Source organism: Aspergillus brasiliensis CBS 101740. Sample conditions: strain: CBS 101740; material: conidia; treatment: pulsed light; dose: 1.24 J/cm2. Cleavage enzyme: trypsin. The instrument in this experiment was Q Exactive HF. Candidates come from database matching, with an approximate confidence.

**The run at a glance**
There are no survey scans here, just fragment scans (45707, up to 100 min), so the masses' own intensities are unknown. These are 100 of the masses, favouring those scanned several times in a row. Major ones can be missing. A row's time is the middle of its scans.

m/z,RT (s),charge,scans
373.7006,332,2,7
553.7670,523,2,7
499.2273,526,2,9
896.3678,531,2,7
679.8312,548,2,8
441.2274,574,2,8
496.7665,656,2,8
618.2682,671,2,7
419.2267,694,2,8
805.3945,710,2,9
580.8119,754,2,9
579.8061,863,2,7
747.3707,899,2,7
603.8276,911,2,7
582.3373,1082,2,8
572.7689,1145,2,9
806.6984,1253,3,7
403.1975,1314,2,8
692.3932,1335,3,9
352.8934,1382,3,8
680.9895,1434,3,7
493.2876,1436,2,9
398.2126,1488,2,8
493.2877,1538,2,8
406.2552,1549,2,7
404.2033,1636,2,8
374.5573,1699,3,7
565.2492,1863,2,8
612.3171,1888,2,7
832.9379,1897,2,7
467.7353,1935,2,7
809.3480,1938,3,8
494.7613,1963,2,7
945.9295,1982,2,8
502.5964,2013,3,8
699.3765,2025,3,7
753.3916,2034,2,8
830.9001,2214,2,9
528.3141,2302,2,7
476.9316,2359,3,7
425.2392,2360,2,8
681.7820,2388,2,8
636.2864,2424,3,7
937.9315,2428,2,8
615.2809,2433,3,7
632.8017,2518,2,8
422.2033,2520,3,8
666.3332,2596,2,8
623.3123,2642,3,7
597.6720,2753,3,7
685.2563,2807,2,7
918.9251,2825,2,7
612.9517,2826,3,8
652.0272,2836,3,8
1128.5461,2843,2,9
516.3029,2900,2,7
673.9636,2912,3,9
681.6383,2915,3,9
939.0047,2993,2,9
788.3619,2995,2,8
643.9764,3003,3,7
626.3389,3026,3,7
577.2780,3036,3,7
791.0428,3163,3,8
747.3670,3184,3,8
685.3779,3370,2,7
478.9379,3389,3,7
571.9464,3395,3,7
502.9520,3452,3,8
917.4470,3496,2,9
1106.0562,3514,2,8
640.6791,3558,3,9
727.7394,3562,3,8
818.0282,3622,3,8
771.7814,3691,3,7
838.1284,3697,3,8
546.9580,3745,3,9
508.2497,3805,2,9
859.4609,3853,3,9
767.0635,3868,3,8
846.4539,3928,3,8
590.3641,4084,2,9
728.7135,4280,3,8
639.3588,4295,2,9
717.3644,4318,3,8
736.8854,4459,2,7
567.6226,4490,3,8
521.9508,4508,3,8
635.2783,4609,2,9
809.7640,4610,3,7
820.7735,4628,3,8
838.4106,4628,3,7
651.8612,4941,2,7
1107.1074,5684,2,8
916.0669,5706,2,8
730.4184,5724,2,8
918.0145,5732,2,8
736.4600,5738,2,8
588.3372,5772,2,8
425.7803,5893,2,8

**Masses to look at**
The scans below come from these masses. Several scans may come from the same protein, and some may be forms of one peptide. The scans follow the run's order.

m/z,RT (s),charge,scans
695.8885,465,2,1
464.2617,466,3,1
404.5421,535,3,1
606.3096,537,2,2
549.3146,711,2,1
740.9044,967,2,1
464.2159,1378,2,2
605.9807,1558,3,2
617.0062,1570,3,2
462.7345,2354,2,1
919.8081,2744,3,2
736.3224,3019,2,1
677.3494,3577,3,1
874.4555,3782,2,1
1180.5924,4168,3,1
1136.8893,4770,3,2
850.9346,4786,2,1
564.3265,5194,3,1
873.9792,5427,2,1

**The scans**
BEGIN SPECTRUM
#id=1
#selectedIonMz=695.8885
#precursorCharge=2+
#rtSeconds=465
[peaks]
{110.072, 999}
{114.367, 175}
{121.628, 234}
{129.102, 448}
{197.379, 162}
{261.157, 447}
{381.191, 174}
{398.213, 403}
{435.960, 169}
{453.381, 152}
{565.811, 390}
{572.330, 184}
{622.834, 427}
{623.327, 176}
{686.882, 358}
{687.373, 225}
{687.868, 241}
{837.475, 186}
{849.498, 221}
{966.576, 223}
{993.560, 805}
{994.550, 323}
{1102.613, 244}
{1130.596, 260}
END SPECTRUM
Fragment matches: 261.157 = y2; 398.213 = y3; 849.498 = y8; 837.475 = b7; 993.560 = b9; 565.811 = b10 2+; 622.834 = b11 2+; 129.102 = y1-H2O; 381.191 = y3-NH3; 686.882 = precursor-H2O 2+; 687.373 = precursor-NH3 2+; 110.072 = immonium H; 687.868 = precursor-NH3 2+ isotope
Candidate: TFHRPVVGVHNK (very likely)
Source protein: DUF676 domain-containing protein (ASPBRDRAFT_171236, A0A1L9URE2)

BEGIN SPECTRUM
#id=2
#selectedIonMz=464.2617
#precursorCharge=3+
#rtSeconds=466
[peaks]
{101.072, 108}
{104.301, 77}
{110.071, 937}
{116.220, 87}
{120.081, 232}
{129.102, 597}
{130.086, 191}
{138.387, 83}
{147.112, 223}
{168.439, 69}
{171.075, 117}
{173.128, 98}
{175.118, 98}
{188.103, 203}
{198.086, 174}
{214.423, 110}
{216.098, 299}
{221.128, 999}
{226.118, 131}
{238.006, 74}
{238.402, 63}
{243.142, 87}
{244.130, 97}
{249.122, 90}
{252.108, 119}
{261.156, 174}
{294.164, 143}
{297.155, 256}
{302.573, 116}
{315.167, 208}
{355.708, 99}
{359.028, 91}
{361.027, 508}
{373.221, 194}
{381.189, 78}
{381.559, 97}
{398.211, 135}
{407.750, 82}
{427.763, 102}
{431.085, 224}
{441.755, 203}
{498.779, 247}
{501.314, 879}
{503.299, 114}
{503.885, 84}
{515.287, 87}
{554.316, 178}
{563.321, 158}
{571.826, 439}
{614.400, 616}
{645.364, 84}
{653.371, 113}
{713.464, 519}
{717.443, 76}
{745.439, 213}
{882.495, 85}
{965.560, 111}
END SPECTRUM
Fragment matches: 147.112 = y1; 261.156 = y2; 398.211 = y3; 653.371 = y6; 503.299 = y9 2+; 571.826 = y10 2+; 645.364 = y11 2+; 249.122 = b2; 129.102 = y1-H2O; 130.086 = y1-NH3; 243.142 = y2-H2O; 244.130 = y2-NH3; 381.189 = y3-NH3; 563.321 = y10-NH3 2+; 221.128 = a2; 110.071 = immonium H; 120.081 = immonium F
Candidate: TFHRPVVGVHNK (near certain)
Source protein: DUF676 domain-containing protein (ASPBRDRAFT_171236, A0A1L9URE2)
Looks chimeric with: NTVIPTRK, charge 2, m/z 464.78; its peaks: 216.098 = b2; 315.167 = b3; 501.314 = y4; 614.400 = y5; 713.464 = y6

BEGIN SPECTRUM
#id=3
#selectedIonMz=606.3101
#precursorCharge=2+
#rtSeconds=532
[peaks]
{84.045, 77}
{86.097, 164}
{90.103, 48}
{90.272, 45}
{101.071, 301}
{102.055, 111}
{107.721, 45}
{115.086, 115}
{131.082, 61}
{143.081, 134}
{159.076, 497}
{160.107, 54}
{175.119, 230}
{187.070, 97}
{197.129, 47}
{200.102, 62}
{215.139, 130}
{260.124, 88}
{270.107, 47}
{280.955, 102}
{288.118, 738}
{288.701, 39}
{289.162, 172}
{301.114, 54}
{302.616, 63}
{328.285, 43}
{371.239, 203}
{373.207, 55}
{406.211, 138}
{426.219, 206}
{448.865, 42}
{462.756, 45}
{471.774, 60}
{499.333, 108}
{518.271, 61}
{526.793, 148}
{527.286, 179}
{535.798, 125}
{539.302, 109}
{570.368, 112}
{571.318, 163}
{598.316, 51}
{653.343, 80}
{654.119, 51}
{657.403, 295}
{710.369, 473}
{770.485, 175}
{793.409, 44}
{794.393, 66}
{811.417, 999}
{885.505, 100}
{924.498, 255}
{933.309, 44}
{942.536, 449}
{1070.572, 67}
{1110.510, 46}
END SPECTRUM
Fragment matches: 175.119 = y1; 289.162 = y2; 426.219 = y3; 539.302 = y4; 653.343 = y5; 710.369 = y6; 811.417 = y7; 406.211 = y7 2+; 924.498 = y8; 462.756 = y8 2+; 159.076 = b2; 288.118 = b3; 793.409 = y7-H2O; 794.393 = y7-NH3; 518.271 = y9-H2O 2+; 270.107 = b3-H2O; 131.082 = a2; 260.124 = a3; 187.070 = int(GE); 197.129 = int(IT-H2O); 215.139 = int(IT); 84.045 = immonium E-H2O; 86.097 = immonium L/I; 102.055 = immonium E
Candidate: TGEITGNIHNR (near certain)
Source protein: DUF676 domain-containing protein (ASPBRDRAFT_171236, A0A1L9URE2)
Looks chimeric with: AAQGDLSAKPVR, charge 2, m/z 606.84; its peaks: 143.081 = b2; 371.239 = y3; 499.333 = y4; 570.368 = y5; 657.403 = y6; 770.485 = y7; 942.536 = y9

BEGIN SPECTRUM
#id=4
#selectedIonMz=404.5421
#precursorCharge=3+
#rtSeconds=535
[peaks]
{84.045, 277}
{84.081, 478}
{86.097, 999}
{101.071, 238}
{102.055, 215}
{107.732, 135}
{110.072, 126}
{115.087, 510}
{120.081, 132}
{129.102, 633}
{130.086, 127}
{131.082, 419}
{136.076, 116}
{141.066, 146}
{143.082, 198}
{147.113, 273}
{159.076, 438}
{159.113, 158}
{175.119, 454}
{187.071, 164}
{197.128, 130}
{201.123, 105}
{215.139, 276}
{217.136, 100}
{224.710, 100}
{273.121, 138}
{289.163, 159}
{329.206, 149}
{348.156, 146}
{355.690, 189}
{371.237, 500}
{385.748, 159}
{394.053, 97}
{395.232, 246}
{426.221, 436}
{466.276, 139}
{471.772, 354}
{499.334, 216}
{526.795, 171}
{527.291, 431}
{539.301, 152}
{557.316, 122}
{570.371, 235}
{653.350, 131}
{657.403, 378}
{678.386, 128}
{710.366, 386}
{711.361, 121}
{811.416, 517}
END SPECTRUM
The same neutral mass as scan 3, in a different charge state and at about the same time. Recurring here: that scan's b2, y1, y2, y3, y4, y5, y6 and y7.
Fragment matches: 175.119 = y1; 289.163 = y2; 426.221 = y3; 539.301 = y4; 653.350 = y5; 710.366 = y6; 355.690 = y6 2+; 811.416 = y7; 159.076 = b2; 141.066 = b2-H2O; 131.082 = a2; 273.121 = int(TGN); 84.045 = immonium E-H2O; 86.097 = immonium L/I; 102.055 = immonium E; 110.072 = immonium H
Candidate: TGEITGNIHNR (near certain)
Source protein: DUF676 domain-containing protein (ASPBRDRAFT_171236, A0A1L9URE2)
Looks chimeric with: AAQGDLSAKPVR, charge 3, m/z 404.89; its peaks: 143.082 = b2; 371.237 = y3; 499.334 = y4; 570.371 = y5; 657.403 = y6

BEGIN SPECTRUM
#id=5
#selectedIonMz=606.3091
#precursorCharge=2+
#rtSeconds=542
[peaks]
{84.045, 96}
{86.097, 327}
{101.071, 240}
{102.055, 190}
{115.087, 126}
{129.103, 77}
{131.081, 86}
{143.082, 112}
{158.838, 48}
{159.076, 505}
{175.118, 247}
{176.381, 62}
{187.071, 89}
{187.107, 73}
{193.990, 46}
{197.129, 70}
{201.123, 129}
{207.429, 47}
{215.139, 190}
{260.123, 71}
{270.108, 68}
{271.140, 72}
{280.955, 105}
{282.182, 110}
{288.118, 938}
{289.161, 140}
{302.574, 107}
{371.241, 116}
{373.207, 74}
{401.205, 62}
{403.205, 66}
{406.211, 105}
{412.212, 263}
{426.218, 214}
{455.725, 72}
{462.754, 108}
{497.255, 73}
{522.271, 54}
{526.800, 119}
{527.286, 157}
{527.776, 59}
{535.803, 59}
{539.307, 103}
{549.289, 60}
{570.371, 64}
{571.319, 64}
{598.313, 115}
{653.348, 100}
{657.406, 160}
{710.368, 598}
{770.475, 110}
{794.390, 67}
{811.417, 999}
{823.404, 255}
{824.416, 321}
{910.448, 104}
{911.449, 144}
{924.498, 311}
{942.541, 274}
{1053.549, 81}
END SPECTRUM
The same neutral mass as scan 4, in a different charge state and at about the same time. Shared peaks include that scan's b2, y1, y2, y3, y4, y5, y6 and y7.
Fragment matches: 175.118 = y1; 289.161 = y2; 426.218 = y3; 539.307 = y4; 653.348 = y5; 710.368 = y6; 811.417 = y7; 406.211 = y7 2+; 924.498 = y8; 462.754 = y8 2+; 1053.549 = y9; 159.076 = b2; 288.118 = b3; 401.205 = b4; 794.390 = y7-NH3; 270.108 = b3-H2O; 131.081 = a2; 260.123 = a3; 373.207 = a4; 187.071 = int(GE); 197.129 = int(IT-H2O); 215.139 = int(IT); 84.045 = immonium E-H2O; 86.097 = immonium L/I; 102.055 = immonium E
Candidate: TGEITGNIHNR (near certain)
Source protein: DUF676 domain-containing protein (ASPBRDRAFT_171236, A0A1L9URE2)
Looks chimeric with: AAQGDLSAKPVR, charge 2, m/z 606.84; its peaks: 143.082 = b2; 271.140 = b3; 371.241 = y3; 570.371 = y5; 657.406 = y6; 942.541 = y9

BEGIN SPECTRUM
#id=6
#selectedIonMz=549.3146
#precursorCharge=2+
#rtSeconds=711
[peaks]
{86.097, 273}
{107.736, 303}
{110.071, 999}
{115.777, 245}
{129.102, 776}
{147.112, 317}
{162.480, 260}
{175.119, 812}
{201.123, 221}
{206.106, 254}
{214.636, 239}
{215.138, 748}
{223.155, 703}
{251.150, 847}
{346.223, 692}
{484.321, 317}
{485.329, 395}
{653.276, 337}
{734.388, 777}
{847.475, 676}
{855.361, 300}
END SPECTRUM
Fragment matches: 175.119 = y1; 734.388 = y6; 847.475 = y7; 251.150 = b2; 346.223 = b3-H2O; 223.155 = a2; 86.097 = immonium L/I; 110.071 = immonium H
Candidate: HLLPGNYKR (likely)
Source protein: Nicotinate-nucleotide pyrophosphorylase [carboxylating] (ASPBRDRAFT_114727, A0A1L9V376), if the peptide is right

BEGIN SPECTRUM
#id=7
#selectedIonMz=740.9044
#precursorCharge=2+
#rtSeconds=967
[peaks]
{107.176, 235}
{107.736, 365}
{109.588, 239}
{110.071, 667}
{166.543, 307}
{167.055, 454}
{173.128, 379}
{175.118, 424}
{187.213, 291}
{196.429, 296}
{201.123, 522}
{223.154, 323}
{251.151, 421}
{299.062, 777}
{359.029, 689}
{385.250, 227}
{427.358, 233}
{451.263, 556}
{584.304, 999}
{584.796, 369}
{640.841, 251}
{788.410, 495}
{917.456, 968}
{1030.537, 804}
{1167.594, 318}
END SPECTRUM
Fragment matches: 175.118 = y1; 788.410 = y6; 917.456 = y7; 1030.537 = y8; 1167.594 = y9; 584.304 = y9 2+; 640.841 = y10 2+; 201.123 = b2; 451.263 = b4; 173.128 = a2; 223.154 = int(LH-CO); 251.151 = int(LH); 110.071 = immonium H
Candidate: SILHIEHYANKR (near certain)
Source protein: DUF676 domain-containing protein (ASPBRDRAFT_171236, A0A1L9URE2)

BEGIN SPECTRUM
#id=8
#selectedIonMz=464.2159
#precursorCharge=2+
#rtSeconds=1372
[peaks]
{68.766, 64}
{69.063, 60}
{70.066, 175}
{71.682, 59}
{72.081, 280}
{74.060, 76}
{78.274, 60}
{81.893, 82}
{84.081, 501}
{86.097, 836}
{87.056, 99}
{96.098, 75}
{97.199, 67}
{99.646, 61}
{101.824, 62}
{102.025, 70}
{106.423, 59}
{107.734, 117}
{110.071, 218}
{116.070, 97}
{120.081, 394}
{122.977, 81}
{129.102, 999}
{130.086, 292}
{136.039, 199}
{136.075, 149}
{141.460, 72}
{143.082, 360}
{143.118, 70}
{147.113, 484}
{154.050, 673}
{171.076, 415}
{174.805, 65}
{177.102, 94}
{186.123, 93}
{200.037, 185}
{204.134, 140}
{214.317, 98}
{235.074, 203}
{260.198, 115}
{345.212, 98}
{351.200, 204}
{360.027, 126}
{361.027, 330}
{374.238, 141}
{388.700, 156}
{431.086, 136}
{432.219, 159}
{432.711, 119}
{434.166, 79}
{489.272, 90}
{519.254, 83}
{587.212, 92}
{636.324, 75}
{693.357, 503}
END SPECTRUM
Fragment matches: 147.113 = y1; 260.198 = y2; 374.238 = y3; 489.272 = y4; 636.324 = y5; 693.357 = y6; 235.074 = b2; 129.102 = y1-H2O; 130.086 = y1-NH3; 171.076 = b2-CH4SO; 432.219 = precursor-CH4SO 2+; 434.166 = int(GFDN); 84.081 = immonium K-NH3; 86.097 = immonium L/I; 87.056 = immonium N; 120.081 = immonium F
Candidate: SM[+15.9949]GFDNLK (near certain)
Source protein: 40S ribosomal protein S17 (ASPBRDRAFT_55138, A0A1L9UJK7)

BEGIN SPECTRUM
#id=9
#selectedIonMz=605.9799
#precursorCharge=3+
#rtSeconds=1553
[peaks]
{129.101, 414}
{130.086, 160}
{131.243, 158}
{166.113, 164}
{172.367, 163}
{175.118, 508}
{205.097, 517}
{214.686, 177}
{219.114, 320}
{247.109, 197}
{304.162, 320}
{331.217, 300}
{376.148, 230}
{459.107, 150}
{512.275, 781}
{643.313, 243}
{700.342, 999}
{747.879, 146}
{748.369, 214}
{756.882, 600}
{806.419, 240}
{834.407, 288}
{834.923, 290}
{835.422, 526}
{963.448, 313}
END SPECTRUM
Fragment matches: 175.118 = y1; 331.217 = y2; 166.113 = y2 2+; 512.275 = y8 2+; 643.313 = y10 2+; 700.342 = y11 2+; 756.882 = y12 2+; 806.419 = y13 2+; 834.923 = y14 2+; 205.097 = b2; 304.162 = b3; 747.879 = y12-H2O 2+; 748.369 = y12-NH3 2+; 835.422 = y14 2+ isotope
Candidate: FGVLNFDHSKPQDRR (near certain)
Source protein: DUF676 domain-containing protein (ASPBRDRAFT_171236, A0A1L9URE2)

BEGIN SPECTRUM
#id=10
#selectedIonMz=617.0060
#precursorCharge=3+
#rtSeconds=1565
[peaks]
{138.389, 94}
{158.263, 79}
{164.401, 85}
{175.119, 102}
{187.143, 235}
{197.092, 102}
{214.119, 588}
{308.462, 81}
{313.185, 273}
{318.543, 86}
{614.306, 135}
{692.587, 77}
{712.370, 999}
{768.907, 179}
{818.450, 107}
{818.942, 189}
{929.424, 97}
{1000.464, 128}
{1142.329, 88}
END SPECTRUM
Fragment matches: 175.119 = y1; 614.306 = y10 2+; 712.370 = y12 2+; 768.907 = y13 2+; 818.450 = y14 2+; 214.119 = b2; 313.185 = b3; 197.092 = b2-NH3
Candidate: VNVIPVSQQQAQERPR (very likely)
Source protein: 40S ribosomal protein S17 (ASPBRDRAFT_55138, A0A1L9UJK7)

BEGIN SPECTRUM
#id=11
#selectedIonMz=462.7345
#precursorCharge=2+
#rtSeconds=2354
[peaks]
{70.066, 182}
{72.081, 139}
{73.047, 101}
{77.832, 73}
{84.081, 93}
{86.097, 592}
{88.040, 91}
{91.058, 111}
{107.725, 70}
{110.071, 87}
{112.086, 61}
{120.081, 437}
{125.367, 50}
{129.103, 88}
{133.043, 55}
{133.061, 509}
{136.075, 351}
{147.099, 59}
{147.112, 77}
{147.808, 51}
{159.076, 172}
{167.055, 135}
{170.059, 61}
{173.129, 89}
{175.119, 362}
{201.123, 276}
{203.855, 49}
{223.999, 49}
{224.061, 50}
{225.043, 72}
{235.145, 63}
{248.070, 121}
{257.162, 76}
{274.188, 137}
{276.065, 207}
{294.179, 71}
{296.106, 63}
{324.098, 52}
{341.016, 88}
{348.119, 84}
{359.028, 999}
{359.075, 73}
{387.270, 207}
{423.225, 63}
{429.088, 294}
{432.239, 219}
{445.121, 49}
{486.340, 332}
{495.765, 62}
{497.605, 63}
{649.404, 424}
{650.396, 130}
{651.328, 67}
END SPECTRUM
Fragment matches: 175.119 = y1; 274.188 = y2; 387.270 = y3; 486.340 = y4; 649.404 = y5; 276.065 = b2; 257.162 = y2-NH3; 88.040 = a1; 248.070 = a2; 72.081 = immonium V; 86.097 = immonium L/I; 112.086 = immonium R-NH3; 133.043 = immonium C(cam); 136.075 = immonium Y
Candidate: DC[+57.0215]YVLVR (near certain)
Source protein: DUF676 domain-containing protein (ASPBRDRAFT_171236, A0A1L9URE2)

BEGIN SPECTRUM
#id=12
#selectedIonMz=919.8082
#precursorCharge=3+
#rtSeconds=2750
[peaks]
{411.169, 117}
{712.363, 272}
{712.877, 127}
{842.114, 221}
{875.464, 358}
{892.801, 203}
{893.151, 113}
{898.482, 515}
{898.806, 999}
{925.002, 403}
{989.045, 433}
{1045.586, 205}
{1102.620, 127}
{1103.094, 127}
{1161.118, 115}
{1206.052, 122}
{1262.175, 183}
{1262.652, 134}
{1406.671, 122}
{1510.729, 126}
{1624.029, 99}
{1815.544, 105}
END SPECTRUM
Fragment matches: 712.363 = y12 2+; 875.464 = y15 2+; 925.002 = y16 2+; 989.045 = y17 2+; 1045.586 = y18 2+; 1102.620 = y19 2+; 1262.175 = y22 2+
Candidate: SM[+15.9949]GFDNLKVNVIPVSQQQAQERPR (very likely)
Source protein: 40S ribosomal protein S17 (ASPBRDRAFT_55138, A0A1L9UJK7)

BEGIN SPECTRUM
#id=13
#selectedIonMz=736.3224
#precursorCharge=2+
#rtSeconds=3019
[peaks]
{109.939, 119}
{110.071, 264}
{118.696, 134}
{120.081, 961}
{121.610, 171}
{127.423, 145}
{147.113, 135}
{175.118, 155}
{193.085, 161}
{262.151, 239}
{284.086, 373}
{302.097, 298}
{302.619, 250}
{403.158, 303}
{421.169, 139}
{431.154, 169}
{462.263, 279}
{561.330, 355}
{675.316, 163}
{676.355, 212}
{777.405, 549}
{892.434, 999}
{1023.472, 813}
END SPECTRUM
Fragment matches: 175.118 = y1; 262.151 = y2; 462.263 = y4; 561.330 = y5; 676.355 = y6; 777.405 = y7; 892.434 = y8; 1023.472 = y9; 302.097 = b3; 284.086 = b3-H2O; 431.154 = b4-H2O; 120.081 = immonium F
Candidate: EGDFMDTDVTVSR (near certain)
Source protein: DUF676 domain-containing protein (ASPBRDRAFT_171236, A0A1L9URE2)

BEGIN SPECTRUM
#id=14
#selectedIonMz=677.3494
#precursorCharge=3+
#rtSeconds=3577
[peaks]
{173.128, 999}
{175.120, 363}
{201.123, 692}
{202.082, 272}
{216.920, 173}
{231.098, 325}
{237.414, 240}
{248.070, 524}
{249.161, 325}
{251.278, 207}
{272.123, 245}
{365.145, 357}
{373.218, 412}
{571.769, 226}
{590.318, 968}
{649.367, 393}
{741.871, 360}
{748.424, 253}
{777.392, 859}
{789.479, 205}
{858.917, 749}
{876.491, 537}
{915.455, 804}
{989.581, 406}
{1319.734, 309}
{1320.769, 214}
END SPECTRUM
Fragment matches: 175.120 = y1; 590.318 = y9 2+; 741.871 = y12 2+; 777.392 = y13 2+; 858.917 = y14 2+; 915.455 = y15 2+; 201.123 = b2; 649.367 = b6; 173.128 = a2
Candidate: SLLYATSDVRDC[+57.0215]YVLVR (very likely)
Source protein: DUF676 domain-containing protein (ASPBRDRAFT_171236, A0A1L9URE2)
Looks chimeric with: SNYLQVYIPTR, charge 2, m/z 677.36; its peaks: 202.082 = b2; 365.145 = b3; 373.218 = y3; 876.491 = y7; 989.581 = y8

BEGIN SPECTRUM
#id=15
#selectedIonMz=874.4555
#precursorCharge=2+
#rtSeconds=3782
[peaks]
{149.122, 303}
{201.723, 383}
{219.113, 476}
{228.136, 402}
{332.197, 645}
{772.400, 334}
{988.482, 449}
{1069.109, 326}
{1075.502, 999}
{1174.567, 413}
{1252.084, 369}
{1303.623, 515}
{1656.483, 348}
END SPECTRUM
Fragment matches: 988.482 = y10; 1075.502 = y11; 1174.567 = y12; 1303.623 = y13; 219.113 = b2; 332.197 = b3; 228.136 = int(LN)
Candidate: AFLIEVSGGLNESNAAR (very likely)
Source protein: Nicotinate-nucleotide pyrophosphorylase [carboxylating] (ASPBRDRAFT_114727, A0A1L9V376)

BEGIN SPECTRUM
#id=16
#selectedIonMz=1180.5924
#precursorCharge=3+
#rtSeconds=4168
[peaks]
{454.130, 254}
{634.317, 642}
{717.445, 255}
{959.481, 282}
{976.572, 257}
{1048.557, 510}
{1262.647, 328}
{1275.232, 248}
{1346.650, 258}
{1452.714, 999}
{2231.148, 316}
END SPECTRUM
Fragment matches: 717.445 = y6; 1048.557 = y9; 1262.647 = y11; 634.317 = b5; 959.481 = b8
Candidate: KDQYVPEVSALDVSQTESGQLDVDSETKDLLK as its M+3 isotope (toss-up); else KDQYVPEVSALDVSQ[+0.9840]TESGQLDVDSETKDLLK as its M+2 isotope (long shot); else KDQYVPEVSALDVSQTESGQ[+0.9840]LDVDSETKDLLK as its M+2 isotope (long shot)
The 1 Da shift has two readings: isotope or deamidation.
Source protein: 40S ribosomal protein S17 (ASPBRDRAFT_55138, A0A1L9UJK7), if the peptide is right

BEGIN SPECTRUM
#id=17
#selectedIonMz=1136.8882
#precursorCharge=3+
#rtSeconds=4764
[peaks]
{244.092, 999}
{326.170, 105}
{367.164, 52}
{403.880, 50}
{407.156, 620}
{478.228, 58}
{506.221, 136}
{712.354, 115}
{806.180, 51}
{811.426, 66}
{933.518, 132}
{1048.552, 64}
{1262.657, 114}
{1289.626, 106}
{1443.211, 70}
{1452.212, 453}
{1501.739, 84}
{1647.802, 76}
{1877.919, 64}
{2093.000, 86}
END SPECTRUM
Fragment matches: 933.518 = y8; 1048.552 = y9; 1262.657 = y11; 1647.802 = y15; 1877.919 = y17; 2093.000 = y19; 1289.626 = y24 2+; 1452.212 = y27 2+; 1501.739 = y28 2+; 244.092 = b2; 407.156 = b3; 506.221 = b4; 1443.211 = y27-H2O 2+; 478.228 = a4; 326.170 = int(VPE)
Candidate: DQYVPEVSALDVSQTESGQLDVDSETKDLLK (very likely)
Source protein: 40S ribosomal protein S17 (ASPBRDRAFT_55138, A0A1L9UJK7)

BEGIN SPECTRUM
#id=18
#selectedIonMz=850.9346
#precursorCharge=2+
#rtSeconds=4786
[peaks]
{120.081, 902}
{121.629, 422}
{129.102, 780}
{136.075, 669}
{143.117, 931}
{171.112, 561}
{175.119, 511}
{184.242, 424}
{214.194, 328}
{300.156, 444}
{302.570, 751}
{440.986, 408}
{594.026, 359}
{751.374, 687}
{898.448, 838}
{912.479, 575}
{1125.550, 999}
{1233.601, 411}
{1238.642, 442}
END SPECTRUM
Fragment matches: 175.119 = y1; 751.374 = y6; 898.448 = y7; 1125.550 = y9; 1238.642 = y10; 171.112 = b2; 300.156 = b3; 143.117 = a2; 120.081 = immonium F; 136.075 = immonium Y
Candidate: AVEYINLFGYDQIR (near certain)
Source protein: AP-1 complex subunit gamma (ASPBRDRAFT_193832, A0A1L9UTV0)

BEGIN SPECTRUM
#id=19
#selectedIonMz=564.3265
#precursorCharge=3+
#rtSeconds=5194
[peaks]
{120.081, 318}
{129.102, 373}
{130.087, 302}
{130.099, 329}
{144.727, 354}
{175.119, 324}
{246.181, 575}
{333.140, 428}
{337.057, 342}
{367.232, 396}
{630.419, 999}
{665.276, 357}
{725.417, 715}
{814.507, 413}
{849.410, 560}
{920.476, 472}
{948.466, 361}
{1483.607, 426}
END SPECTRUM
Fragment matches: 246.181 = y2; 630.419 = y6; 725.417 = y14 2+; 665.276 = b7; 849.410 = b9; 948.466 = b10; 129.102 = y1-H2O; 130.087 = y1-NH3; 920.476 = a10
Candidate: GAITGQDLAVLALSIVK plus a sodium ion in place of a proton (+21.982 Da), site not determined (toss-up)
Source protein: 40S ribosomal protein S6 (ASPBRDRAFT_43844, A0A1L9UH88), if the peptide is right

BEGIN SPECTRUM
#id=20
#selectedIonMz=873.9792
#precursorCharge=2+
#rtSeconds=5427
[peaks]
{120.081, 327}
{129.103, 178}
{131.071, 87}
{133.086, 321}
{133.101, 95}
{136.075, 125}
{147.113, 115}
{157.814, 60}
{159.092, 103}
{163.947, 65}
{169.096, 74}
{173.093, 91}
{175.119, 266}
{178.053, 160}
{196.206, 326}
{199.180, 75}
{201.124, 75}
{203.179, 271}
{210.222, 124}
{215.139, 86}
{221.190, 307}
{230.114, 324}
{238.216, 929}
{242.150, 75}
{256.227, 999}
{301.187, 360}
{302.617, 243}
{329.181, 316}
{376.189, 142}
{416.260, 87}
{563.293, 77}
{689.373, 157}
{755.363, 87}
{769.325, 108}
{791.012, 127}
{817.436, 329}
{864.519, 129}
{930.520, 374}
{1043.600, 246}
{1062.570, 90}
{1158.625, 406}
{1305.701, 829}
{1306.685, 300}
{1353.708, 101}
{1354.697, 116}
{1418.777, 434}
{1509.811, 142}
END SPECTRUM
Fragment matches: 175.119 = y1; 416.260 = y3; 689.373 = y5; 1043.600 = y8; 1158.625 = y9; 1305.701 = y10; 1418.777 = y11; 173.093 = b2; 230.114 = b3; 329.181 = b4; 817.436 = b8; 930.520 = b9; 301.187 = a4; 120.081 = immonium F
Candidate: TAGVIFDIIQC[+57.0215]LIQR (near certain)
Source protein: DUF676 domain-containing protein (ASPBRDRAFT_171236, A0A1L9URE2)

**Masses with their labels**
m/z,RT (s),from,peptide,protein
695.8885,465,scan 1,TFHRPVVGVHNK,DUF676 domain-containing protein (A0A1L9URE2)
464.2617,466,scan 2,TFHRPVVGVHNK,DUF676 domain-containing protein (A0A1L9URE2)
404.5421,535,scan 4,TGEITGNIHNR,DUF676 domain-containing protein (A0A1L9URE2)
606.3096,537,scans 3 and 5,TGEITGNIHNR,DUF676 domain-containing protein (A0A1L9URE2)
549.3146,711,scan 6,HLLPGNYKR (uncertain),"Nicotinate-nucleotide pyrophosphorylase [carboxylating] (A0A1L9V376), if the peptide is right"
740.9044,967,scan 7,SILHIEHYANKR,DUF676 domain-containing protein (A0A1L9URE2)
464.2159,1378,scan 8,SM[+15.9949]GFDNLK,40S ribosomal protein S17 (A0A1L9UJK7)
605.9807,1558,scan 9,FGVLNFDHSKPQDRR,DUF676 domain-containing protein (A0A1L9URE2)
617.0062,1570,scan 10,VNVIPVSQQQAQERPR,40S ribosomal protein S17 (A0A1L9UJK7)
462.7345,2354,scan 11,DC[+57.0215]YVLVR,DUF676 domain-containing protein (A0A1L9URE2)
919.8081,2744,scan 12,SM[+15.9949]GFDNLKVNVIPVSQQQAQERPR,40S ribosomal protein S17 (A0A1L9UJK7)
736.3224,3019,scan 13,EGDFMDTDVTVSR,DUF676 domain-containing protein (A0A1L9URE2)
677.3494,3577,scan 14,SLLYATSDVRDC[+57.0215]YVLVR,DUF676 domain-containing protein (A0A1L9URE2)
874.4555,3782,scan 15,AFLIEVSGGLNESNAAR,Nicotinate-nucleotide pyrophosphorylase [carboxylating] (A0A1L9V376)
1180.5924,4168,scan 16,KDQYVPEVSALDVSQTESGQLDVDSETKDLLK as its M+3 isotope (only a guess),"40S ribosomal protein S17 (A0A1L9UJK7), if the peptide is right"
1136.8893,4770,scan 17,DQYVPEVSALDVSQTESGQLDVDSETKDLLK,40S ribosomal protein S17 (A0A1L9UJK7)
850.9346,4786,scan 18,AVEYINLFGYDQIR,AP-1 complex subunit gamma (A0A1L9UTV0)
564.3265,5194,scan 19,"GAITGQDLAVLALSIVK plus a sodium ion in place of a proton (+21.982 Da), site not determined (only a guess)","40S ribosomal protein S6 (A0A1L9UH88), if the peptide is right"
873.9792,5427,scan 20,TAGVIFDIIQC[+57.0215]LIQR,DUF676 domain-containing protein (A0A1L9URE2)

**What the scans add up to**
- Scans 1, 2, 3, 4, 5, 7, 9, 11, 13, 14 and 20: 8 peptides of DUF676 domain-containing protein (ASPBRDRAFT_171236, A0A1L9URE2). These scans cover residues 170-213, 286-308, 314-328 and 369-381 of its 450 residues.
- Scans 8, 10, 12 and 17: 4 peptides of 40S ribosomal protein S17 (ASPBRDRAFT_55138, A0A1L9UJK7). These scans cover residues 123-177 of its 180 residues. Scan 16 may belong here too.